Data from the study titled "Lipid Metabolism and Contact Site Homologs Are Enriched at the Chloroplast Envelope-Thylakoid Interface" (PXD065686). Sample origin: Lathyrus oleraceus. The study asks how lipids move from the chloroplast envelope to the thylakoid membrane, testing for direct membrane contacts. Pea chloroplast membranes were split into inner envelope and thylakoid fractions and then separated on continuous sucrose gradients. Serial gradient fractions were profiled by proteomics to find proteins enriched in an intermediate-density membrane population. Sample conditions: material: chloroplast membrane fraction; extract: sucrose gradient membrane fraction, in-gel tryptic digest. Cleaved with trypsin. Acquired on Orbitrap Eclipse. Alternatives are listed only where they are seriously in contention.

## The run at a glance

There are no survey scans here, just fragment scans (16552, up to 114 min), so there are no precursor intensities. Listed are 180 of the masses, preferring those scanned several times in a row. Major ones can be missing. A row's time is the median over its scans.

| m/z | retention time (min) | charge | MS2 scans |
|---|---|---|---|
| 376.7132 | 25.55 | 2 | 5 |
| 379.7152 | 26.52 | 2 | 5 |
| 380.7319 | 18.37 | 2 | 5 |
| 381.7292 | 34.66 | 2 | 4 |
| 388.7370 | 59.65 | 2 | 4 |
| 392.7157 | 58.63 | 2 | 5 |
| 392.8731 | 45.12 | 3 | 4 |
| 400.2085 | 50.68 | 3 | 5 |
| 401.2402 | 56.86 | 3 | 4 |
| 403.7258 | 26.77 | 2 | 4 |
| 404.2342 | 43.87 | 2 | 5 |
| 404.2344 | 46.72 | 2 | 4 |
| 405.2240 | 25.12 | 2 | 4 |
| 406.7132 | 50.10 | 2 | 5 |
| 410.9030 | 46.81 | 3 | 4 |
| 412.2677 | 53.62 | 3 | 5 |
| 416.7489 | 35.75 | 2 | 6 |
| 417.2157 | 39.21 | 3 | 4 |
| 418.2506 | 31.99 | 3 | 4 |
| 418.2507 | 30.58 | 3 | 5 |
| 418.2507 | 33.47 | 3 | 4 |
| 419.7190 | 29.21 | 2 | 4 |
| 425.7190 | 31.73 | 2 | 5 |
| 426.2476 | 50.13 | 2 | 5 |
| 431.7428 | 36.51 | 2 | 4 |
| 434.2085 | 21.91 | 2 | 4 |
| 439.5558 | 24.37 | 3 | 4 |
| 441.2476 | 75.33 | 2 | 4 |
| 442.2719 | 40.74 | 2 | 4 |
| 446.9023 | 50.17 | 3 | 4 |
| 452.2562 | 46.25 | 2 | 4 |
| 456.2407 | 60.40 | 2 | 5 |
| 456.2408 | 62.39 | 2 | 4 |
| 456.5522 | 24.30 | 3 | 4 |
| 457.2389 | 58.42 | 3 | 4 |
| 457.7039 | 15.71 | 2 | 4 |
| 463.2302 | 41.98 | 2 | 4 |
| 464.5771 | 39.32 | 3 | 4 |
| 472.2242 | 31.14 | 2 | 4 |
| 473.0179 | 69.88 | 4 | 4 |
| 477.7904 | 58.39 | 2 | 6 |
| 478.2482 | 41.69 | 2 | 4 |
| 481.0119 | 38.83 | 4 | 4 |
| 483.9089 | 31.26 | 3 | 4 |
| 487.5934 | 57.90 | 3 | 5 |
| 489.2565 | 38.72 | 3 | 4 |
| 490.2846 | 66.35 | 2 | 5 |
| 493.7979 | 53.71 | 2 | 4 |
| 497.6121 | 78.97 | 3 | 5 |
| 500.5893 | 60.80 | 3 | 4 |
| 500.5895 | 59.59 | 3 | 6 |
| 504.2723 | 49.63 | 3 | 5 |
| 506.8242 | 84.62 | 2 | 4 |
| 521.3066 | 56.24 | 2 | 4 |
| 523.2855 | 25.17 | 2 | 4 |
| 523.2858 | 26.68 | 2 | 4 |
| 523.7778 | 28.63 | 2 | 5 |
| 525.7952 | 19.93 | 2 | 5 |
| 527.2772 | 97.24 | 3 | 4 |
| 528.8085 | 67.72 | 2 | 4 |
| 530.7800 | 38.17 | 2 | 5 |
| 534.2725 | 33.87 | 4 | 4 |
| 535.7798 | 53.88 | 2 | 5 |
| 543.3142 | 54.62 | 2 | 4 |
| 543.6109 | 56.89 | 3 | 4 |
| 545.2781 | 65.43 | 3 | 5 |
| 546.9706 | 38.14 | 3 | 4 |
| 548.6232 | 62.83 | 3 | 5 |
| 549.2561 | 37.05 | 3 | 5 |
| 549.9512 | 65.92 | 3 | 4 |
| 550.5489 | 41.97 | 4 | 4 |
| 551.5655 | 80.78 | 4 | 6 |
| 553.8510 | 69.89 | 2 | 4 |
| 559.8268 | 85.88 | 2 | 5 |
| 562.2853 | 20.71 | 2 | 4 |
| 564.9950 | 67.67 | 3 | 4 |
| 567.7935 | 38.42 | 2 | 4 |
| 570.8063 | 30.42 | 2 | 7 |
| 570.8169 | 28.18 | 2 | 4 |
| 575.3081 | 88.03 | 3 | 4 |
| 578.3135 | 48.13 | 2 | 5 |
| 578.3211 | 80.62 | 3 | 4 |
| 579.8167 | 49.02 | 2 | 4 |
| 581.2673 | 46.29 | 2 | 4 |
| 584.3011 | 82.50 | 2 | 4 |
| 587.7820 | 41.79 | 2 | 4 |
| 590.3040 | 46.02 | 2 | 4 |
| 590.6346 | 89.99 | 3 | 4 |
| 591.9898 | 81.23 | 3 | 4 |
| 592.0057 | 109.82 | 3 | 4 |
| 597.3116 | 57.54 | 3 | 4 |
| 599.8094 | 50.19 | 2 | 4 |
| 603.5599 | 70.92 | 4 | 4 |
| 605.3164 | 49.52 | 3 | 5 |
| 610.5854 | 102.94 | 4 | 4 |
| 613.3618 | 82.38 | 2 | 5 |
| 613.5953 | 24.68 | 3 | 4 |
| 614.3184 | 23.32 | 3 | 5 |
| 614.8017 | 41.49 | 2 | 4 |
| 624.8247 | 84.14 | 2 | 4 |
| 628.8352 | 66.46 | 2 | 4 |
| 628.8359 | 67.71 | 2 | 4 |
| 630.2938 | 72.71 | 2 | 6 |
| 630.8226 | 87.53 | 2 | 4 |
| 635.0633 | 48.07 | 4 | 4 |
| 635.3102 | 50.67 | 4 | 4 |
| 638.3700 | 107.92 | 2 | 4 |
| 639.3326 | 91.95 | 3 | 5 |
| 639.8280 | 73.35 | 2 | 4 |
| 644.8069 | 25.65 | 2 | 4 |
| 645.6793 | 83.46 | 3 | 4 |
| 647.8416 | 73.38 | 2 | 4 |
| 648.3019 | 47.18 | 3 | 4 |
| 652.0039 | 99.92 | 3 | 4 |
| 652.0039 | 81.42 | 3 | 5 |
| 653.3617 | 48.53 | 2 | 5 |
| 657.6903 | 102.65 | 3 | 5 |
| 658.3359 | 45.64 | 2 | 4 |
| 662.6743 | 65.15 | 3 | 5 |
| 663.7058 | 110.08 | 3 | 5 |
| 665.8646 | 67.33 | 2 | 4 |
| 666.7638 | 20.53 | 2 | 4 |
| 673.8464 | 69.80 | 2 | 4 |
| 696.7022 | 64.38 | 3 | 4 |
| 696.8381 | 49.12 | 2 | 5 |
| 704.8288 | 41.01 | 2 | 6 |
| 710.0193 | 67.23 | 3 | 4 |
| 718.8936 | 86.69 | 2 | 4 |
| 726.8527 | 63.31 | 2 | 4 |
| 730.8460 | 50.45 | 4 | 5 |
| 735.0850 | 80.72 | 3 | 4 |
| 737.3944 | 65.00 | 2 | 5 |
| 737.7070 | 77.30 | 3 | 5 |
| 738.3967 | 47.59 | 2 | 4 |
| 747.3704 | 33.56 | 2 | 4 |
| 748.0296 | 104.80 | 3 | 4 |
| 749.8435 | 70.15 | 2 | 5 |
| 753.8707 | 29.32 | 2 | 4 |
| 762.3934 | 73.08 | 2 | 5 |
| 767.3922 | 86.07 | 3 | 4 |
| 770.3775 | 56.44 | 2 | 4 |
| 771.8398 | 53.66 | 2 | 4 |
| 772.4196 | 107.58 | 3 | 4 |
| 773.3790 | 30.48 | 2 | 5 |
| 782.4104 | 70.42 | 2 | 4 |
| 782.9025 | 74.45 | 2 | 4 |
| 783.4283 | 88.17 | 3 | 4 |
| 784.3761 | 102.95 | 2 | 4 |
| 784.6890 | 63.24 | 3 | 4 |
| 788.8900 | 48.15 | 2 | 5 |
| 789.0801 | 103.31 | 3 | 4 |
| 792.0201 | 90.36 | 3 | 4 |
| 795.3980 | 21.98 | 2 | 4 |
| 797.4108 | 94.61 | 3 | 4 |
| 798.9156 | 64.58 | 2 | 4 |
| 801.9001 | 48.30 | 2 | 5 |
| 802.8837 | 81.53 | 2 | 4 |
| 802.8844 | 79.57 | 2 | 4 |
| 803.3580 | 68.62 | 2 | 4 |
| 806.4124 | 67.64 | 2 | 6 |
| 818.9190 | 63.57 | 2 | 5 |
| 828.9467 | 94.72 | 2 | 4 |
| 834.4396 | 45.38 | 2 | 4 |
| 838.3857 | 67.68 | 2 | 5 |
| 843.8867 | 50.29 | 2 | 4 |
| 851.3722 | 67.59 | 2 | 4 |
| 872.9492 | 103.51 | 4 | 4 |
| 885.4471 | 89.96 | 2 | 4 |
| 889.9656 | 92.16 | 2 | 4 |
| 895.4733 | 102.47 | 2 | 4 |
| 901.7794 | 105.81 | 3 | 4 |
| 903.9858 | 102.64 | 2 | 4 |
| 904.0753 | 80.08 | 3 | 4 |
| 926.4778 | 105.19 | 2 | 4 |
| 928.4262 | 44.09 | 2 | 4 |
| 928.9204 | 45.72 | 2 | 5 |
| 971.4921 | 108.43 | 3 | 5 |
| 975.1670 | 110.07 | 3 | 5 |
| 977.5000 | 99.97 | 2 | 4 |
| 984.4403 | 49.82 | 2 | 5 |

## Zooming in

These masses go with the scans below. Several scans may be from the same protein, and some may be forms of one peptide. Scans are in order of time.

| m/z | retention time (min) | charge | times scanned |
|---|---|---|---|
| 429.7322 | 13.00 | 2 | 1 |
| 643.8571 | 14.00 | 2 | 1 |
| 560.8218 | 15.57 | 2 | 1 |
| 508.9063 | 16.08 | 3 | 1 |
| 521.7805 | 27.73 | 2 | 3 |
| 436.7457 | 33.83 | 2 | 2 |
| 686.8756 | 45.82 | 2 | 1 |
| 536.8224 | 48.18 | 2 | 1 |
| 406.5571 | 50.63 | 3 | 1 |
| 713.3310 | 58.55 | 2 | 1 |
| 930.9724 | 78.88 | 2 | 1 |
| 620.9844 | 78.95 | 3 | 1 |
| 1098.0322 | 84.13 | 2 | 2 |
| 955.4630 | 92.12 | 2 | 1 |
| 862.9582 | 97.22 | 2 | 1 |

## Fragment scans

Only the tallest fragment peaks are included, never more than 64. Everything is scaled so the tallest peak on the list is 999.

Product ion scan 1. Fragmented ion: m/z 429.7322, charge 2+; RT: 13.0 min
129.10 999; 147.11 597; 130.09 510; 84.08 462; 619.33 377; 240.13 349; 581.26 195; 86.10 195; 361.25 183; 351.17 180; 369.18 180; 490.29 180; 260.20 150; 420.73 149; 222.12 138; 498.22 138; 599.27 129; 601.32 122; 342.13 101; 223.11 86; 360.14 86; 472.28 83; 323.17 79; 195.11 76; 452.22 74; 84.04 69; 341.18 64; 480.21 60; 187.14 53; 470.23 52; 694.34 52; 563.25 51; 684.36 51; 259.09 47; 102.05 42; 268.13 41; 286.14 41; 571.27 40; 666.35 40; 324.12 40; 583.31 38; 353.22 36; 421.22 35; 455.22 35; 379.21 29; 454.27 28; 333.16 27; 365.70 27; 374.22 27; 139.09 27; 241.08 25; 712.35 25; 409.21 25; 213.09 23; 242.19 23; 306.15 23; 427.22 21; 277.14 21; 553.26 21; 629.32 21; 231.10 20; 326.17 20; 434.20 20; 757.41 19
Candidate: (-17.03)-QKEETIK
Conf.: 99%
Protein: ATP synthase subunit b', chloroplastic (KIW84_020201, A0A9D5B718)
Assigned peaks:
129.10 999 y1-18; 147.11 597 y1; 130.09 510 y1-17; 84.08 462 immonium K-17; 619.33 377 y5; 240.13 349 b2; 581.26 195 b5-18; 86.10 195 immonium L/I; 361.25 183 y3; 351.17 180 b3-18; 369.18 180 b3; 490.29 180 y4; 260.20 150 y2; 420.73 149 parent-18^2; 222.12 138 b2-18; 498.22 138 b4; 599.27 129 b5; 601.32 122 y5-18; 342.13 101 int. EET-18; 223.11 86 b2-17; 360.14 86 int. EET; 472.28 83 y4-18; 323.17 79 ?; 195.11 76 ?; 452.22 74 ?; 84.04 69 a1; 341.18 64 a3; 480.21 60 b4-18; 187.14 53 ?; 470.23 52 a4; 694.34 52 b6-18; 563.25 51 ?; 684.36 51 a6; 259.09 47 int. EE; 102.05 42 immonium E; 268.13 41 ?; 286.14 41 ?; 571.27 40 a5; 666.35 40 ?; 324.12 40 ?; 583.31 38 ?; 353.22 36 ?; 421.22 35 parent-17^2; 455.22 35 ?; 379.21 29 ?; 454.27 28 ?; 333.16 27 ?; 365.70 27 y6-17^2; 374.22 27 y6^2; 139.09 27 ?; 241.08 25 int. EE-18; 712.35 25 b6; 409.21 25 ?; 213.09 23 int. ET-18; 242.19 23 y2-18; 306.15 23 ?; 427.22 21 ?; 277.14 21 ?; 553.26 21 ?; 629.32 21 ?; 231.10 20 int. ET; 326.17 20 ?; 434.20 20 ?; 757.41 19 ?

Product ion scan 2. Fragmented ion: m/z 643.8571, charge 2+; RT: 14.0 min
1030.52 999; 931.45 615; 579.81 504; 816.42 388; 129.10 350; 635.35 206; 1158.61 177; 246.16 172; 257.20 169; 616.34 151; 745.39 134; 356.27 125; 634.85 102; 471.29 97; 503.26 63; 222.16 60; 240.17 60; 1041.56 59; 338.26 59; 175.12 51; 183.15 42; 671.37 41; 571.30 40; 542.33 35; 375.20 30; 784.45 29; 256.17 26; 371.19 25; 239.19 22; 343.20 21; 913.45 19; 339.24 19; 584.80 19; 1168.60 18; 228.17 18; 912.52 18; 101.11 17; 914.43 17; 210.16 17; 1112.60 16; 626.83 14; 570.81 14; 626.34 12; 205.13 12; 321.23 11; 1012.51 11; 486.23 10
Candidate: KKVDAELQEAR
Conf.: 99%
Protein: ATP synthase subunit b', chloroplastic (KIW84_020201, A0A9D5B718)
Assigned peaks:
1030.52 999 y9; 931.45 615 y8; 579.81 504 y10^2; 816.42 388 y7; 129.10 350 ?; 635.35 206 parent-17^2; 1158.61 177 y10; 246.16 172 y2; 257.20 169 b2; 616.34 151 y5; 745.39 134 y6; 356.27 125 b3; 634.85 102 parent-18^2; 471.29 97 b4; 503.26 63 y4; 222.16 60 ?; 240.17 60 b2-17; 1041.56 59 b9; 338.26 59 b3-18; 175.12 51 y1; 183.15 42 ?; 671.37 41 b6; 571.30 40 y10-17^2; 542.33 35 b5; 375.20 30 y3; 784.45 29 b7; 256.17 26 ?; 371.19 25 int. ELQ; 239.19 22 b2-18; 343.20 21 int. KVD; 913.45 19 ?; 339.24 19 b3-17; 584.80 19 ?; 1168.60 18 ?; 228.17 18 int. KV; 912.52 18 b8; 101.11 17 a1; 914.43 17 y8-17; 210.16 17 ?; 1112.60 16 b10; 626.83 14 ?; 570.81 14 y10-18^2; 626.34 12 ?; 205.13 12 ?; 321.23 11 ?; 1012.51 11 y9-18; 486.23 10 y4-17

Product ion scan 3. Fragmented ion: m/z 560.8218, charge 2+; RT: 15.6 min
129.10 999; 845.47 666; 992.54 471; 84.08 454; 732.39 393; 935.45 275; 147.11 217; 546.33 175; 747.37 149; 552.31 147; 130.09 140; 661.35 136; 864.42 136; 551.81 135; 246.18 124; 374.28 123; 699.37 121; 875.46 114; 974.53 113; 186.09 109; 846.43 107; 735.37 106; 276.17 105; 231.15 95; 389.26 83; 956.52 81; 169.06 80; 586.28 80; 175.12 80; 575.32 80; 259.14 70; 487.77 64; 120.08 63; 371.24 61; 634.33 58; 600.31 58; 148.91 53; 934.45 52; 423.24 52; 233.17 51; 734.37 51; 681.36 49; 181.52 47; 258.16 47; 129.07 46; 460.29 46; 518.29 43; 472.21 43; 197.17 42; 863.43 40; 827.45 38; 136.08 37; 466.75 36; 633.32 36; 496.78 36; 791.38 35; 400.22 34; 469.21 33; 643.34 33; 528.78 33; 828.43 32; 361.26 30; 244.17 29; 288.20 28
Candidate: KFLADGDKVK
Conf.: 99%
Protein: Translation initiation factor IF-3 (KIW84_040294, A0A9D5APJ7)
Assigned peaks:
129.10 999 y1-18; 845.47 666 y8; 992.54 471 y9; 84.08 454 immonium K-17; 732.39 393 y7; 935.45 275 ?; 147.11 217 y1; 546.33 175 y5; 747.37 149 b7; 552.31 147 parent-17^2; 130.09 140 y1-17; 661.35 136 y6; 864.42 136 ?; 551.81 135 parent-18^2; 246.18 124 y2; 374.28 123 y3; 699.37 121 ?; 875.46 114 b8; 974.53 113 b9; 186.09 109 ?; 846.43 107 ?; 735.37 106 ?; 276.17 105 b2; 231.15 95 ?; 389.26 83 b3; 956.52 81 b9-18; 169.06 80 ?; 586.28 80 ?; 175.12 80 ?; 575.32 80 b5; 259.14 70 b2-17; 487.77 64 b9^2; 120.08 63 immonium F; 371.24 61 b3-18; 634.33 58 ?; 600.31 58 ?; 148.91 53 ?; 934.45 52 ?; 423.24 52 y8^2; 233.17 51 ?; 734.37 51 ?; 681.36 49 ?; 181.52 47 ?; 258.16 47 b2-18; 129.07 46 ?; 460.29 46 b4; 518.29 43 ?; 472.21 43 ?; 197.17 42 ?; 863.43 40 ?; 827.45 38 ?; 136.08 37 ?; 466.75 36 ?; 633.32 36 ?; 496.78 36 y9^2; 791.38 35 ?; 400.22 34 int. GDKV; 469.21 33 ?; 643.34 33 y6-18; 528.78 33 ?; 828.43 32 ?; 361.26 30 a3; 244.17 29 ?; 288.20 28 ?

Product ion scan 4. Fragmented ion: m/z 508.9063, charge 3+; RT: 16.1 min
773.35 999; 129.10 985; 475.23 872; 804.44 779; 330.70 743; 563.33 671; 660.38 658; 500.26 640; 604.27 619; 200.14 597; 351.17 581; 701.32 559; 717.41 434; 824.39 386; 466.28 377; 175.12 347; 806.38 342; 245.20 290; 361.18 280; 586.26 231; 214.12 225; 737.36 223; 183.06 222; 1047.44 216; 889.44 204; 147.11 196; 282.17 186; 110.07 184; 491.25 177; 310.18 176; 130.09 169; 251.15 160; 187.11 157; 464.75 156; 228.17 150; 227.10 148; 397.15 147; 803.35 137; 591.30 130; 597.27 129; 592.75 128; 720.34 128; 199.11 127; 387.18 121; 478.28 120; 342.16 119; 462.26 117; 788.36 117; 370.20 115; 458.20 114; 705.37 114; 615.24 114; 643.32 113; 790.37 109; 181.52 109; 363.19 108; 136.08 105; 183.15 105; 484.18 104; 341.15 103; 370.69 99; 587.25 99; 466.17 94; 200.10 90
Candidate: NIIHGSDSPENGER
Conf.: 99%
Protein: Nucleoside diphosphate kinase 2, chloroplastic (NDPK2, P47923)
Assigned peaks:
773.35 999 ?; 129.10 985 ?; 475.23 872 y4; 804.44 779 ?; 330.70 743 ?; 563.33 671 ?; 660.38 658 ?; 500.26 640 ?; 604.27 619 y5; 200.14 597 a2; 351.17 581 y6^2; 701.32 559 y6; 717.41 434 ?; 824.39 386 b8; 466.28 377 ?; 175.12 347 y1; 806.38 342 b8-18; 245.20 290 ?; 361.18 280 y3; 586.26 231 y5-18; 214.12 225 ?; 737.36 223 b7; 183.06 222 ?; 1047.44 216 y10; 889.44 204 ?; 147.11 196 ?; 282.17 186 ?; 110.07 184 immonium H; 491.25 177 ?; 310.18 176 ?; 130.09 169 ?; 251.15 160 ?; 187.11 157 ?; 464.75 156 ?; 228.17 150 ?; 227.10 148 ?; 397.15 147 int. HGSD; 803.35 137 ?; 591.30 130 ?; 597.27 129 ?; 592.75 128 y11^2; 720.34 128 b7-17; 199.11 127 ?; 387.18 121 ?; 478.28 120 b4; 342.16 119 y6-18^2; 462.26 117 ?; 788.36 117 y7; 370.20 115 ?; 458.20 114 y4-17; 705.37 114 ?; 615.24 114 ?; 643.32 113 ?; 790.37 109 ?; 181.52 109 ?; 363.19 108 ?; 136.08 105 ?; 183.15 105 ?; 484.18 104 ?; 341.15 103 int. PEN; 370.69 99 ?; 587.25 99 ?; 466.17 94 ?; 200.10 90 ?
Probable co-eluting peptide: VNSGPPPPPR (2+, m/z 509.28): b2 = 214.12; y4 = 466.28; y5 = 563.33; y6 = 660.38; y7 = 717.41; y8 = 804.44

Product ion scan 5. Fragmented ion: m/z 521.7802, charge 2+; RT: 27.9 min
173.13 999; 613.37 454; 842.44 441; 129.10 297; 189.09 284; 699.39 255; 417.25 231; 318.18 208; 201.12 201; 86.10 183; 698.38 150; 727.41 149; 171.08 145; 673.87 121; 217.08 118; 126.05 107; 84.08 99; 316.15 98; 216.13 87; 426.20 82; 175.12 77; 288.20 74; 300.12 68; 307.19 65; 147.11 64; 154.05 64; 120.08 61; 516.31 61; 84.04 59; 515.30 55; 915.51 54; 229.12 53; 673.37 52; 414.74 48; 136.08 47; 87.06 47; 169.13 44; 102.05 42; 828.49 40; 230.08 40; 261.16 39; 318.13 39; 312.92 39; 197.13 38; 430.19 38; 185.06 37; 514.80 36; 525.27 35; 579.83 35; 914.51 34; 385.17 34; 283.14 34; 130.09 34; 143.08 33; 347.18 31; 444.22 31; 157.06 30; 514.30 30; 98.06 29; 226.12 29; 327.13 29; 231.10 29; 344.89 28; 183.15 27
Candidate: SLDNPVVGNK
Conf.: 99%
Protein: Urease accessory protein UreH-like transmembrane domain-containing protein (KIW84_074132, A0A9D5A014)
Assigned peaks:
173.13 999 a2; 613.37 454 y6; 842.44 441 y8; 129.10 297 y1-18; 189.09 284 ?; 699.39 255 ?; 417.25 231 y4; 318.18 208 y3; 201.12 201 b2; 86.10 183 immonium L/I; 698.38 150 ?; 727.41 149 y7; 171.08 145 ?; 673.87 121 ?; 217.08 118 ?; 126.05 107 ?; 84.08 99 immonium K-17; 316.15 98 b3; 216.13 87 ?; 426.20 82 int. DNPV; 175.12 77 ?; 288.20 74 ?; 300.12 68 ?; 307.19 65 y6^2; 147.11 64 y1; 154.05 64 ?; 120.08 61 ?; 516.31 61 y5; 84.04 59 ?; 515.30 55 ?; 915.51 54 ?; 229.12 53 int. LD; 673.37 52 ?; 414.74 48 ?; 136.08 47 ?; 87.06 47 immonium N; 169.13 44 int. PV-28; 102.05 42 ?; 828.49 40 ?; 230.08 40 int. DN; 261.16 39 y2; 318.13 39 ?; 312.92 39 ?; 197.13 38 int. PV; 430.19 38 b4; 185.06 37 ?; 514.80 36 ?; 525.27 35 ?; 579.83 35 ?; 914.51 34 ?; 385.17 34 ?; 283.14 34 ?; 130.09 34 y1-17; 143.08 33 ?; 347.18 31 ?; 444.22 31 ?; 157.06 30 ?; 514.30 30 ?; 98.06 29 ?; 226.12 29 ?; 327.13 29 int. DNP; 231.10 29 ?; 344.89 28 ?; 183.15 27 ?

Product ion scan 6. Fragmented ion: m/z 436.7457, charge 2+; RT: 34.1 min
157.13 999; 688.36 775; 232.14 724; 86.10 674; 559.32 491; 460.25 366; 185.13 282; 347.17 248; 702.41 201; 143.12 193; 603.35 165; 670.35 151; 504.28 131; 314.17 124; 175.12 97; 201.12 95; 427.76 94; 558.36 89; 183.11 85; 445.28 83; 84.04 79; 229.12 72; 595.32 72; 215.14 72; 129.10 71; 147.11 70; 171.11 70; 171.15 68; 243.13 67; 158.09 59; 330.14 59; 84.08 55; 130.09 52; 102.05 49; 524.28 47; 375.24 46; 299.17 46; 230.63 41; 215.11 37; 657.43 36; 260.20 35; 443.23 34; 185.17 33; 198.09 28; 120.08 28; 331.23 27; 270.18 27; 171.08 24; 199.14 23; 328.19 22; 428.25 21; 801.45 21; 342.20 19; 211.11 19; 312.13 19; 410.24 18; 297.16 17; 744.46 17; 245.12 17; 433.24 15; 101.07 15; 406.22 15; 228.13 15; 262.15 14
Candidate: ALENGLQK
Conf.: 80%
Protein: Uncharacterized protein (KIW84_015161, A0A9D5BQ61), if the peptide is right
Assigned peaks:
157.13 999 a2; 688.36 775 y6; 232.14 724 ?; 86.10 674 immonium L/I; 559.32 491 y5; 460.25 366 ?; 185.13 282 b2; 347.17 248 ?; 702.41 201 ?; 143.12 193 int. GL-28; 603.35 165 ?; 670.35 151 y6-18; 504.28 131 ?; 314.17 124 b3; 175.12 97 ?; 201.12 95 ?; 427.76 94 ?; 558.36 89 ?; 183.11 85 ?; 445.28 83 y4; 84.04 79 immonium E-18; 229.12 72 ?; 595.32 72 ?; 215.14 72 int. LE-28; 129.10 71 y1-18; 147.11 70 y1; 171.11 70 int. GL; 171.15 68 ?; 243.13 67 int. LE; 158.09 59 ?; 330.14 59 ?; 84.08 55 immonium K-17; 130.09 52 y1-17; 102.05 49 immonium E; 524.28 47 ?; 375.24 46 ?; 299.17 46 int. GLQ; 230.63 41 ?; 215.11 37 ?; 657.43 36 ?; 260.20 35 ?; 443.23 34 ?; 185.17 33 ?; 198.09 28 ?; 120.08 28 ?; 331.23 27 ?; 270.18 27 ?; 171.08 24 ?; 199.14 23 ?; 328.19 22 ?; 428.25 21 y4-17; 801.45 21 y7; 342.20 19 ?; 211.11 19 ?; 312.13 19 ?; 410.24 18 ?; 297.16 17 ?; 744.46 17 ?; 245.12 17 ?; 433.24 15 ?; 101.07 15 immonium Q; 406.22 15 ?; 228.13 15 ?; 262.15 14 ?
Probable co-eluting peptide: QSVINALK (2+, m/z 436.76): y2 = 260.20; y3 = 331.23; y5 = 558.36; y6 = 657.43; y7 = 744.46

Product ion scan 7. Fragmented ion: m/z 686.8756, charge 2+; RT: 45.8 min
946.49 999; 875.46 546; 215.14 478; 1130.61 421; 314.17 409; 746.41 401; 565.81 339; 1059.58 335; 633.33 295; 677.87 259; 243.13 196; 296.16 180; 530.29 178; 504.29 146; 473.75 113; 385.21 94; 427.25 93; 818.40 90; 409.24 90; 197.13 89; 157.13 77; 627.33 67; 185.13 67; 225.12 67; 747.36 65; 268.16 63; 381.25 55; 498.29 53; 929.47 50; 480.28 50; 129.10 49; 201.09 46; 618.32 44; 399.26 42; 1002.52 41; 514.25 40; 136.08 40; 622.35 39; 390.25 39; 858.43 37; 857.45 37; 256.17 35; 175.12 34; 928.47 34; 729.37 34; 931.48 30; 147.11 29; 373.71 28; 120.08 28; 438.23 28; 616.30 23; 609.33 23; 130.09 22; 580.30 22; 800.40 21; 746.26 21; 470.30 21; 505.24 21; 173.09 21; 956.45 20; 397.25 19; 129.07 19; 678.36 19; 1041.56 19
Candidate: EIALAEIENSRK
Conf.: 99%
Protein: Plastid division protein PDV2 (KIW84_075564, A0A9D4VVP6)
Assigned peaks:
946.49 999 y8; 875.46 546 y7; 215.14 478 a2; 1130.61 421 y10; 314.17 409 b3; 746.41 401 y6; 565.81 339 y10^2; 1059.58 335 y9; 633.33 295 y5; 677.87 259 parent-18^2; 243.13 196 b2; 296.16 180 b3-18; 530.29 178 y9^2; 504.29 146 y4; 473.75 113 y8^2; 385.21 94 int. ALAE; 427.25 93 b4; 818.40 90 ?; 409.24 90 b4-18; 197.13 89 ?; 157.13 77 int. IA-28; 627.33 67 b6; 185.13 67 int. IA; 225.12 67 b2-18; 747.36 65 ?; 268.16 63 ?; 381.25 55 ?; 498.29 53 b5; 929.47 50 y8-17; 480.28 50 b5-18; 129.10 49 y1-18; 201.09 46 int. AE; 618.32 44 ?; 399.26 42 a4; 1002.52 41 ?; 514.25 40 ?; 136.08 40 ?; 622.35 39 y11^2; 390.25 39 y3; 858.43 37 y7-17; 857.45 37 y7-18; 256.17 35 int. ALA; 175.12 34 ?; 928.47 34 ?; 729.37 34 ?; 931.48 30 ?; 147.11 29 y1; 373.71 28 y6^2; 120.08 28 ?; 438.23 28 y7^2; 616.30 23 y5-17; 609.33 23 b6-18; 130.09 22 y1-17; 580.30 22 ?; 800.40 21 ?; 746.26 21 ?; 470.30 21 a5; 505.24 21 ?; 173.09 21 int. AE-28; 956.45 20 ?; 397.25 19 ?; 129.07 19 ?; 678.36 19 parent-17^2; 1041.56 19 y9-18

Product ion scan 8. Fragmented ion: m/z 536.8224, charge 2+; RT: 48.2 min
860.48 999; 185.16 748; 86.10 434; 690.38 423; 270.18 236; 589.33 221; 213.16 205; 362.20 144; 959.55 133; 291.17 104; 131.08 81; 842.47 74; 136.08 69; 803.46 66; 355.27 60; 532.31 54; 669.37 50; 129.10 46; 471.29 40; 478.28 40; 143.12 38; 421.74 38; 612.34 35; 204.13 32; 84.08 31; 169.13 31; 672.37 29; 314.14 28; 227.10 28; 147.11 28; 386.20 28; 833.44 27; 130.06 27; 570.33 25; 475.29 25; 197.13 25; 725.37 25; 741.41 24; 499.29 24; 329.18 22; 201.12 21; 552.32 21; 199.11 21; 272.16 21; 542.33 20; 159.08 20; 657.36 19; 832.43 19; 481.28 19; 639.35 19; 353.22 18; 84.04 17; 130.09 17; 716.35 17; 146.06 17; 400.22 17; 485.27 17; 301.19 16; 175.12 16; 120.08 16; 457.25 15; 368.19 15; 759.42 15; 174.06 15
Candidate: IVGLTGGIASGK
Conf.: 99%
Protein: Dephospho-CoA kinase (KIW84_031001, A0A9D4XTV7)
Assigned peaks:
860.48 999 y10; 185.16 748 a2; 86.10 434 immonium L/I; 690.38 423 y8; 270.18 236 b3; 589.33 221 y7; 213.16 205 b2; 362.20 144 y4; 959.55 133 y11; 291.17 104 y3; 131.08 81 int. TG-28; 842.47 74 y10-18; 136.08 69 ?; 803.46 66 y9; 355.27 60 ?; 532.31 54 y6; 669.37 50 ?; 129.10 46 y1-18; 471.29 40 ?; 478.28 40 ?; 143.12 38 ?; 421.74 38 y10-18^2; 612.34 35 ?; 204.13 32 y2; 84.08 31 immonium K-17; 169.13 31 ?; 672.37 29 y8-18; 314.14 28 ?; 227.10 28 ?; 147.11 28 y1; 386.20 28 ?; 833.44 27 ?; 130.06 27 ?; 570.33 25 ?; 475.29 25 y5; 197.13 25 ?; 725.37 25 ?; 741.41 24 ?; 499.29 24 ?; 329.18 22 int. GLTG; 201.12 21 ?; 552.32 21 ?; 199.11 21 ?; 272.16 21 int. GLT; 542.33 20 ?; 159.08 20 int. TG; 657.36 19 ?; 832.43 19 ?; 481.28 19 ?; 639.35 19 ?; 353.22 18 ?; 84.04 17 ?; 130.09 17 y1-17; 716.35 17 ?; 146.06 17 ?; 400.22 17 ?; 485.27 17 ?; 301.19 16 ?; 175.12 16 ?; 120.08 16 ?; 457.25 15 ?; 368.19 15 ?; 759.42 15 ?; 174.06 15 ?

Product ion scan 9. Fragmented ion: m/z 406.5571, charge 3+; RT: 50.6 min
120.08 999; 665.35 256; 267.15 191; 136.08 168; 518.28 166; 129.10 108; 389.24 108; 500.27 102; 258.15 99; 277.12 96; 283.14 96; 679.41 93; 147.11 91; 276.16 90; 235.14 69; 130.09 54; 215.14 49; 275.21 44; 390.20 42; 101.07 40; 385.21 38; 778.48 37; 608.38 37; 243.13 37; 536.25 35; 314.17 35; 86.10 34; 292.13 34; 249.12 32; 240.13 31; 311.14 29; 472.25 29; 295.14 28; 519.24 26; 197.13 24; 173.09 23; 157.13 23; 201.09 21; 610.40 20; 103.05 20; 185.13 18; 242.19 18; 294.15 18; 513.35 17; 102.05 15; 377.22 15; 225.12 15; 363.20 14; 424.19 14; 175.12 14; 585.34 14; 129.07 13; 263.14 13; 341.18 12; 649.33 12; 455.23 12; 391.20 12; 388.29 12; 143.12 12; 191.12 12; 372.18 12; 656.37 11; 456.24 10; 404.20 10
Candidate: AEIALALNQM(+15.99)K
Conf.: 90%
Protein: ATP synthase subunit b', chloroplastic (KIW84_020201, A0A9D5B718)
Assigned peaks:
120.08 999 ?; 665.35 256 ?; 267.15 191 ?; 136.08 168 ?; 518.28 166 ?; 129.10 108 y1-18; 389.24 108 ?; 500.27 102 ?; 258.15 99 ?; 277.12 96 y2-17; 283.14 96 ?; 679.41 93 ?; 147.11 91 y1; 276.16 90 ?; 235.14 69 ?; 130.09 54 y1-17; 215.14 49 ?; 275.21 44 ?; 390.20 42 ?; 101.07 40 immonium Q; 385.21 38 b4; 778.48 37 ?; 608.38 37 ?; 243.13 37 ?; 536.25 35 y4; 314.17 35 b3; 86.10 34 immonium L/I; 292.13 34 ?; 249.12 32 ?; 240.13 31 ?; 311.14 29 ?; 472.25 29 y4-64; 295.14 28 ?; 519.24 26 ?; 197.13 24 ?; 173.09 23 a2; 157.13 23 ?; 201.09 21 b2; 610.40 20 ?; 103.05 20 ?; 185.13 18 ?; 242.19 18 ?; 294.15 18 y2; 513.35 17 ?; 102.05 15 immonium E; 377.22 15 ?; 225.12 15 ?; 363.20 14 ?; 424.19 14 ?; 175.12 14 ?; 585.34 14 y5-64; 129.07 13 ?; 263.14 13 ?; 341.18 12 ?; 649.33 12 y5; 455.23 12 ?; 391.20 12 ?; 388.29 12 ?; 143.12 12 ?; 191.12 12 ?; 372.18 12 ?; 656.37 11 y6-64; 456.24 10 ?; 404.20 10 y3-18
Probable co-eluting peptide: GAFYVAGYIKK (3+, m/z 406.23): b2 = 129.07; y2 = 275.21; y3 = 388.29; y5 = 608.38; y6 = 679.41; y7 = 778.48

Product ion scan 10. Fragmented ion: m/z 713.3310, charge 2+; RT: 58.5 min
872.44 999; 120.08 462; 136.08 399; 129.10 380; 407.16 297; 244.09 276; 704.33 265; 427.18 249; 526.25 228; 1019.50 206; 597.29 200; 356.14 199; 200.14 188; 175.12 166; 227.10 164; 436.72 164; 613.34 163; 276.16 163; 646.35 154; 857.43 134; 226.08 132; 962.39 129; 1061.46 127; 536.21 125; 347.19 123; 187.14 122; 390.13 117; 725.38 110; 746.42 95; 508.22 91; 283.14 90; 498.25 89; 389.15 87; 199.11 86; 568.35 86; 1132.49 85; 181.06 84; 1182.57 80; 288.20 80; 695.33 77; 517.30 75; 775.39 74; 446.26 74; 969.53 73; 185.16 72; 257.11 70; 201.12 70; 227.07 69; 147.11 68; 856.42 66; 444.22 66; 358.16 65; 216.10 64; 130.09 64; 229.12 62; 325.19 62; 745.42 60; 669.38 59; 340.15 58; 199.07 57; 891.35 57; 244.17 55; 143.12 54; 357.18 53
Candidate: QDYFPEEAVAKE
Conf.: 99%
Protein: Mitochondrial pyruvate carrier (KIW84_014820, A0A9D5BP28)
Assigned peaks:
872.44 999 y8; 120.08 462 immonium F; 136.08 399 immonium Y; 129.10 380 ?; 407.16 297 b3; 244.09 276 b2; 704.33 265 parent-18^2; 427.18 249 int. PEEA; 526.25 228 int. PEEAV; 1019.50 206 y9; 597.29 200 int. PEEAVA; 356.14 199 int. PEE; 200.14 188 int. AK; 175.12 166 ?; 227.10 164 int. PE; 436.72 164 y8^2; 613.34 163 ?; 276.16 163 y2; 646.35 154 ?; 857.43 134 ?; 226.08 132 b2-18; 962.39 129 b8-18; 1061.46 127 b9-18; 536.21 125 b4-18; 347.19 123 y3; 187.14 122 ?; 390.13 117 b3-17; 725.38 110 ?; 746.42 95 ?; 508.22 91 ?; 283.14 90 ?; 498.25 89 ?; 389.15 87 b3-18; 199.11 86 int. PE-28; 568.35 86 ?; 1132.49 85 b10-18; 181.06 84 ?; 1182.57 80 y10; 288.20 80 ?; 695.33 77 ?; 517.30 75 y5; 775.39 74 y7; 446.26 74 y4; 969.53 73 ?; 185.16 72 ?; 257.11 70 ?; 201.12 70 ?; 227.07 69 b2-17; 147.11 68 ?; 856.42 66 ?; 444.22 66 ?; 358.16 65 ?; 216.10 64 a2; 130.09 64 ?; 229.12 62 ?; 325.19 62 ?; 745.42 60 ?; 669.38 59 ?; 340.15 58 ?; 199.07 57 ?; 891.35 57 b7-18; 244.17 55 ?; 143.12 54 ?; 357.18 53 ?

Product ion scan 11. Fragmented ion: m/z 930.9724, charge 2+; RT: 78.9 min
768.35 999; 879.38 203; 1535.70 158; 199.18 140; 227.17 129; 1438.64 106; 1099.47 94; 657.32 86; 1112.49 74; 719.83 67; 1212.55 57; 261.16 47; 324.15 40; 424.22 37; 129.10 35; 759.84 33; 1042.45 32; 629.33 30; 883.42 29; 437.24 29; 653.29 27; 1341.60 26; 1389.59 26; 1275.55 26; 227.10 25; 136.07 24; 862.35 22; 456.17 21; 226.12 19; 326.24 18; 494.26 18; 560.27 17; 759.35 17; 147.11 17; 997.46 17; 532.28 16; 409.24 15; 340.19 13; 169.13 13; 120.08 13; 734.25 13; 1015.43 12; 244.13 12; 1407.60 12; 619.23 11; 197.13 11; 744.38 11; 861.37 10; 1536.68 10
Candidate: IIVPPELGYPENDYNK
Conf.: 99%
Protein: peptidylprolyl isomerase (KIW84_036278, A0A9D4Y465)
Assigned peaks:
768.35 999 y13^2; 879.38 203 y7; 1535.70 158 y13; 199.18 140 a2; 227.17 129 b2; 1438.64 106 y12; 1099.47 94 y9; 657.32 86 int. PPELGY; 1112.49 74 ?; 719.83 67 y12^2; 1212.55 57 y10; 261.16 47 y2; 324.15 40 int. PPE; 424.22 37 y3; 129.10 35 y1-18; 759.84 33 y13-17^2; 1042.45 32 y8; 629.33 30 ?; 883.42 29 ?; 437.24 29 int. PPEL; 653.29 27 y5; 1341.60 26 y11; 1389.59 26 ?; 1275.55 26 ?; 227.10 25 int. PE; 136.07 24 immonium Y; 862.35 22 y7-17; 456.17 21 int. PEND; 226.12 19 ?; 326.24 18 b3; 494.26 18 int. PPELG; 560.27 17 int. PELGY; 759.35 17 y13-18^2; 147.11 17 y1; 997.46 17 ?; 532.28 16 ?; 409.24 15 ?; 340.19 13 int. PEL; 169.13 13 int. VP-28; 120.08 13 ?; 734.25 13 ?; 1015.43 12 ?; 244.13 12 y2-17; 1407.60 12 ?; 619.23 11 int. PENDY; 197.13 11 int. VP; 744.38 11 ?; 861.37 10 y7-18; 1536.68 10 ?

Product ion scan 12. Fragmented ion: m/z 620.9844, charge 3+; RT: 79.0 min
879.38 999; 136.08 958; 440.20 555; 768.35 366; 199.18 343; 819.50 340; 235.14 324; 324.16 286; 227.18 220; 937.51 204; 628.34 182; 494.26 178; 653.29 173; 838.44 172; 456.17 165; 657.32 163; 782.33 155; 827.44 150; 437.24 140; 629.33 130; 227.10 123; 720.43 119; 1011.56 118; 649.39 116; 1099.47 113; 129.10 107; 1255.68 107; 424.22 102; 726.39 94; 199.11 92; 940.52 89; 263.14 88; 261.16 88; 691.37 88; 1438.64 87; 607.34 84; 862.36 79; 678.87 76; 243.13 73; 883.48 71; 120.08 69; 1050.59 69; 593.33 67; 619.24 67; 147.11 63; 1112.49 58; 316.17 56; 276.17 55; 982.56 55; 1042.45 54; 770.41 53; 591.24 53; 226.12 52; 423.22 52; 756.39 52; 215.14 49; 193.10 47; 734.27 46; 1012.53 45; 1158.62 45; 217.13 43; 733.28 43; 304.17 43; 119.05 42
Same neutral mass as scan 11, at another charge and at about the same time. Shared peaks include that scan's y2, y3, y5, y7, y8, y9, y12 and y13^2.
Candidate: IIVPPELGYPENDYNK
Conf.: 99%
Protein: peptidylprolyl isomerase (KIW84_036278, A0A9D4Y465)
Assigned peaks:
879.38 999 y7; 136.08 958 immonium Y; 440.20 555 y7^2; 768.35 366 y13^2; 199.18 343 a2; 819.50 340 b8; 235.14 324 ?; 324.16 286 int. PPE; 227.18 220 b2; 937.51 204 ?; 628.34 182 ?; 494.26 178 int. PPELG; 653.29 173 y5; 838.44 172 ?; 456.17 165 int. PEND; 657.32 163 int. PPELGY; 782.33 155 y6; 827.44 150 ?; 437.24 140 int. PPEL; 629.33 130 ?; 227.10 123 int. PE; 720.43 119 ?; 1011.56 118 ?; 649.39 116 b6; 1099.47 113 y9; 129.10 107 y1-18; 1255.68 107 ?; 424.22 102 y3; 726.39 94 ?; 199.11 92 int. PE-28; 940.52 89 ?; 263.14 88 ?; 261.16 88 y2; 691.37 88 ?; 1438.64 87 y12; 607.34 84 ?; 862.36 79 y7-17; 678.87 76 ?; 243.13 73 int. EL; 883.48 71 ?; 120.08 69 ?; 1050.59 69 ?; 593.33 67 ?; 619.24 67 int. PENDY; 147.11 63 y1; 1112.49 58 ?; 316.17 56 ?; 276.17 55 ?; 982.56 55 b9; 1042.45 54 y8; 770.41 53 ?; 591.24 53 ?; 226.12 52 ?; 423.22 52 int. VPPE; 756.39 52 ?; 215.14 49 int. EL-28; 193.10 47 ?; 734.27 46 ?; 1012.53 45 ?; 1158.62 45 ?; 217.13 43 ?; 733.28 43 int. PENDYN; 304.17 43 ?; 119.05 42 ?
Probable co-eluting peptide: YVLETPFALTGSHNLAK (3+, m/z 621.00): b2 = 263.14; y7 = 726.39; y8 = 827.44; y9 = 940.52; y10 = 1011.56; y11 = 1158.62; y12 = 1255.68

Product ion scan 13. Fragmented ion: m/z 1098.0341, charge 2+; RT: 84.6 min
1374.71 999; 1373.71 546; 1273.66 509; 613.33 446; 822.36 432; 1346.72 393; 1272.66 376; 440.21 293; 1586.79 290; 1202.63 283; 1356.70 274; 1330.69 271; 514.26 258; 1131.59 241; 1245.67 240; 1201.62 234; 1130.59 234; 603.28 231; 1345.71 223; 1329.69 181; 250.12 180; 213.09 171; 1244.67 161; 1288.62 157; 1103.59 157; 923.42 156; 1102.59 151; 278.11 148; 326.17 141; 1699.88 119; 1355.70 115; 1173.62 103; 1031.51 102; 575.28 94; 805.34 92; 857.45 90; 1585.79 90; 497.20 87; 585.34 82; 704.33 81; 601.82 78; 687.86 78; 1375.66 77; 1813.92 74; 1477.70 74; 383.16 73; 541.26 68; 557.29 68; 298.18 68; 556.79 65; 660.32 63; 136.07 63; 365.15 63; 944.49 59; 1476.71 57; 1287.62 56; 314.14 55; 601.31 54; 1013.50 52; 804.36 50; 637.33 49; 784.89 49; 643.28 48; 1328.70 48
Candidate: ERVEVPFSSVAATPDINYGSG
Conf.: 99%
Protein: Plastid division protein PDV2 (KIW84_075564, A0A9D4VVP6)
Assigned peaks:
1374.71 999 ?; 1373.71 546 b13; 1273.66 509 b12+i; 613.33 446 b5; 822.36 432 y8; 1346.72 393 ?; 1272.66 376 b12; 440.21 293 int. PDIN; 1586.79 290 ?; 1202.63 283 b11+i; 1356.70 274 b13-17; 1330.69 271 ?; 514.26 258 b4; 1131.59 241 b10+i; 1245.67 240 a12+i; 1201.62 234 b11; 1130.59 234 b10; 603.28 231 int. PDINY; 1345.71 223 a13; 1329.69 181 ?; 250.12 180 ?; 213.09 171 ?; 1244.67 161 a12; 1288.62 157 ?; 1103.59 157 a10+i; 923.42 156 y9; 1102.59 151 a10; 278.11 148 ?; 326.17 141 int. EVP; 1699.88 119 ?; 1355.70 115 b13-18; 1173.62 103 a11; 1031.51 102 b9; 575.28 94 ?; 805.34 92 y8-17; 857.45 90 b7; 1585.79 90 b15; 497.20 87 y5; 585.34 82 a5; 704.33 81 ?; 601.82 78 b11^2+i; 687.86 78 ?; 1375.66 77 ?; 1813.92 74 ?; 1477.70 74 ?; 383.16 73 y4; 541.26 68 ?; 557.29 68 b10-17^2; 298.18 68 ?; 556.79 65 b10-18^2; 660.32 63 ?; 136.07 63 immonium Y; 365.15 63 y4-18; 944.49 59 b8; 1476.71 57 ?; 1287.62 56 ?; 314.14 55 int. TPD; 601.31 54 b11^2; 1013.50 52 b9-18; 804.36 50 y8-18; 637.33 49 ?; 784.89 49 b15-17^2; 643.28 48 ?; 1328.70 48 ?

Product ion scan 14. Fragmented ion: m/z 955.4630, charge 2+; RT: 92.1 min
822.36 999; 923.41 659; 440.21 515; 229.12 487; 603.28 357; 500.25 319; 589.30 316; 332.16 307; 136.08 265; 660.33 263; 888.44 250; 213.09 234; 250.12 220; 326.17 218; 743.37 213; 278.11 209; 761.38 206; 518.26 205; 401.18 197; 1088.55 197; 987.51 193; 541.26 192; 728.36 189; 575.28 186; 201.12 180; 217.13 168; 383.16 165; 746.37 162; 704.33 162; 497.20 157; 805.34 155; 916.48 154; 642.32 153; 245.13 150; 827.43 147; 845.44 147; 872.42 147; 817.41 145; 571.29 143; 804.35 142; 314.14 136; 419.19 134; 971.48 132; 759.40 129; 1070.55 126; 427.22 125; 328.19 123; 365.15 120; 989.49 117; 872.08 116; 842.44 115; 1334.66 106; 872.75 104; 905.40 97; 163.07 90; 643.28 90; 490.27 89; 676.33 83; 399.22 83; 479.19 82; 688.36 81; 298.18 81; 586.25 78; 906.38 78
Relative to scan 13, this peptide measures about 285.14 Da lighter. The peaks in common include that scan's y5, y8 and y9. Shifted by that mass: scan 13's b4 to 229.12 (b2 here), b5 to 328.19 (b3 here), b9 to 746.37 (b7 here), b10 to 845.44 (b8 here), b11 to 916.48 (b9 here).
Candidate: VEVPFSSVAATPDINYGSG
Conf.: 99%
Protein: Plastid division protein PDV2 (KIW84_075564, A0A9D4VVP6)
Assigned peaks:
822.36 999 y8; 923.41 659 y9; 440.21 515 int. PDIN; 229.12 487 b2; 603.28 357 int. PDINY; 500.25 319 ?; 589.30 316 int. PFSSVA; 332.16 307 int. PFS; 136.08 265 immonium Y; 660.33 263 ?; 888.44 250 ?; 213.09 234 int. PD; 250.12 220 int. NY-28; 326.17 218 int. EVP; 743.37 213 ?; 278.11 209 int. NY; 761.38 206 ?; 518.26 205 int. PFSSV; 401.18 197 ?; 1088.55 197 b11; 987.51 193 b10; 541.26 192 ?; 728.36 189 b7-18; 575.28 186 ?; 201.12 180 a2; 217.13 168 int. PF-28; 383.16 165 ?; 746.37 162 b7; 704.33 162 ?; 497.20 157 y5; 805.34 155 y8-17; 916.48 154 b9; 642.32 153 ?; 245.13 150 int. PF; 827.43 147 b8-18; 845.44 147 b8; 872.42 147 ?; 817.41 145 ?; 571.29 143 ?; 804.35 142 y8-18; 314.14 136 ?; 419.19 134 int. PFSS; 971.48 132 ?; 759.40 129 ?; 1070.55 126 b11-18; 427.22 125 int. TPDI; 328.19 123 b3; 365.15 120 y4-18; 989.49 117 ?; 872.08 116 ?; 842.44 115 ?; 1334.66 106 ?; 872.75 104 ?; 905.40 97 y9-18; 163.07 90 y2; 643.28 90 ?; 490.27 89 ?; 676.33 83 ?; 399.22 83 ?; 479.19 82 y5-18; 688.36 81 ?; 298.18 81 ?; 586.25 78 ?; 906.38 78 y9-17

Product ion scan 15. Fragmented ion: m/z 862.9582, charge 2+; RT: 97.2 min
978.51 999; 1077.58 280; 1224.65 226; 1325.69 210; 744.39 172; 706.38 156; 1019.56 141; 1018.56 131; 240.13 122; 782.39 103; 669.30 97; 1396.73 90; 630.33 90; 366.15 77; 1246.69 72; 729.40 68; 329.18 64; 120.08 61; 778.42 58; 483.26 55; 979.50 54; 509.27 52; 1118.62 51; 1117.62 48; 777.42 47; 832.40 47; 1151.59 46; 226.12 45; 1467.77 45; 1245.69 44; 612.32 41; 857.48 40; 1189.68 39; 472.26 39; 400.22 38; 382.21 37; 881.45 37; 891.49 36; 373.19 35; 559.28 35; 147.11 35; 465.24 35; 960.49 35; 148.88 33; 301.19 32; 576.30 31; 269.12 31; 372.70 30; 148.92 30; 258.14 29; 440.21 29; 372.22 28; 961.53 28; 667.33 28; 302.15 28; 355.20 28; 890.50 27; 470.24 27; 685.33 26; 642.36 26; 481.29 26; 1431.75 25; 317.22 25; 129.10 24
Candidate: GSIAATFVPVLC(+57.02)GSAFK
Conf.: 99%
Protein: Elongation factor G, chloroplastic (KIW84_042149, A0A9D4XAI7)
Assigned peaks:
978.51 999 y9; 1077.58 280 y10; 1224.65 226 y11; 1325.69 210 y12; 744.39 172 ?; 706.38 156 ?; 1019.56 141 ?; 1018.56 131 ?; 240.13 122 b3-18; 782.39 103 y7; 669.30 97 y6; 1396.73 90 y13; 630.33 90 b7-18; 366.15 77 ?; 1246.69 72 ?; 729.40 68 b8-18; 329.18 64 b4; 120.08 61 immonium F; 778.42 58 ?; 483.26 55 b6-18; 979.50 54 ?; 509.27 52 y5; 1118.62 51 ?; 1117.62 48 ?; 777.42 47 ?; 832.40 47 ?; 1151.59 46 ?; 226.12 45 ?; 1467.77 45 y14; 1245.69 44 ?; 612.32 41 ?; 857.48 40 ?; 1189.68 39 ?; 472.26 39 ?; 400.22 38 b5; 382.21 37 b5-18; 881.45 37 y8; 891.49 36 ?; 373.19 35 int. VLC(+57.02); 559.28 35 ?; 147.11 35 y1; 465.24 35 ?; 960.49 35 y9-18; 148.88 33 ?; 301.19 32 a4; 576.30 31 ?; 269.12 31 ?; 372.70 30 ?; 148.92 30 ?; 258.14 29 b3; 440.21 29 ?; 372.22 28 a5; 961.53 28 ?; 667.33 28 ?; 302.15 28 ?; 355.20 28 ?; 890.50 27 ?; 470.24 27 int. PVLC(+57.02); 685.33 26 ?; 642.36 26 ?; 481.29 26 ?; 1431.75 25 ?; 317.22 25 ?; 129.10 24 y1-18

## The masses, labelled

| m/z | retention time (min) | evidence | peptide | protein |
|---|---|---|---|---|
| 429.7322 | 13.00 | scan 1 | (-17.03)-QKEETIK | ATP synthase subunit b', chloroplastic (A0A9D5B718) |
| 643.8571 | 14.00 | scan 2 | KKVDAELQEAR | ATP synthase subunit b', chloroplastic (A0A9D5B718) |
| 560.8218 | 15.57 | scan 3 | KFLADGDKVK | Translation initiation factor IF-3 (A0A9D5APJ7) |
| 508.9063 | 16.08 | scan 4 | NIIHGSDSPENGER | NDPK2 |
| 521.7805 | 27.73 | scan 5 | SLDNPVVGNK | Urease accessory protein UreH-like transmembrane domain-containing protein (A0A9D5A014) |
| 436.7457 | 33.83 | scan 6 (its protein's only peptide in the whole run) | ALENGLQK (uncertain) | Uncharacterized protein (A0A9D5BQ61), if the peptide is right (rests on one peptide) |
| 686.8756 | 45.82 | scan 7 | EIALAEIENSRK | Plastid division protein PDV2 (A0A9D4VVP6) |
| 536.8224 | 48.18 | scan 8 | IVGLTGGIASGK | Dephospho-CoA kinase (A0A9D4XTV7) |
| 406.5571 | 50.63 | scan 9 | AEIALALNQM(+15.99)K | ATP synthase subunit b', chloroplastic (A0A9D5B718) |
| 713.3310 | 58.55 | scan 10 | QDYFPEEAVAKE | Mitochondrial pyruvate carrier (A0A9D5BP28) |
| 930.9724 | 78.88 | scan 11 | IIVPPELGYPENDYNK | peptidylprolyl isomerase (A0A9D4Y465) |
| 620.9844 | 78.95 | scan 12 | IIVPPELGYPENDYNK | peptidylprolyl isomerase (A0A9D4Y465) |
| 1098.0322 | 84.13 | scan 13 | ERVEVPFSSVAATPDINYGSG | Plastid division protein PDV2 (A0A9D4VVP6) |
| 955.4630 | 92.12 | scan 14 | VEVPFSSVAATPDINYGSG | Plastid division protein PDV2 (A0A9D4VVP6) |
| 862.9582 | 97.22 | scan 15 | GSIAATFVPVLC(+57.02)GSAFK | Elongation factor G, chloroplastic (A0A9D4XAI7) |

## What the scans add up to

- Scans 1, 2 and 9: 3 peptides of ATP synthase subunit b', chloroplastic (KIW84_020201, A0A9D5B718). These scans cover residues 199-209, 225-235 and 241-247 of its 268 residues.
- Scans 7, 13 and 14: 3 peptides of Plastid division protein PDV2 (KIW84_075564, A0A9D4VVP6). These scans cover residues 78-89 and 265-285 of its 285 residues.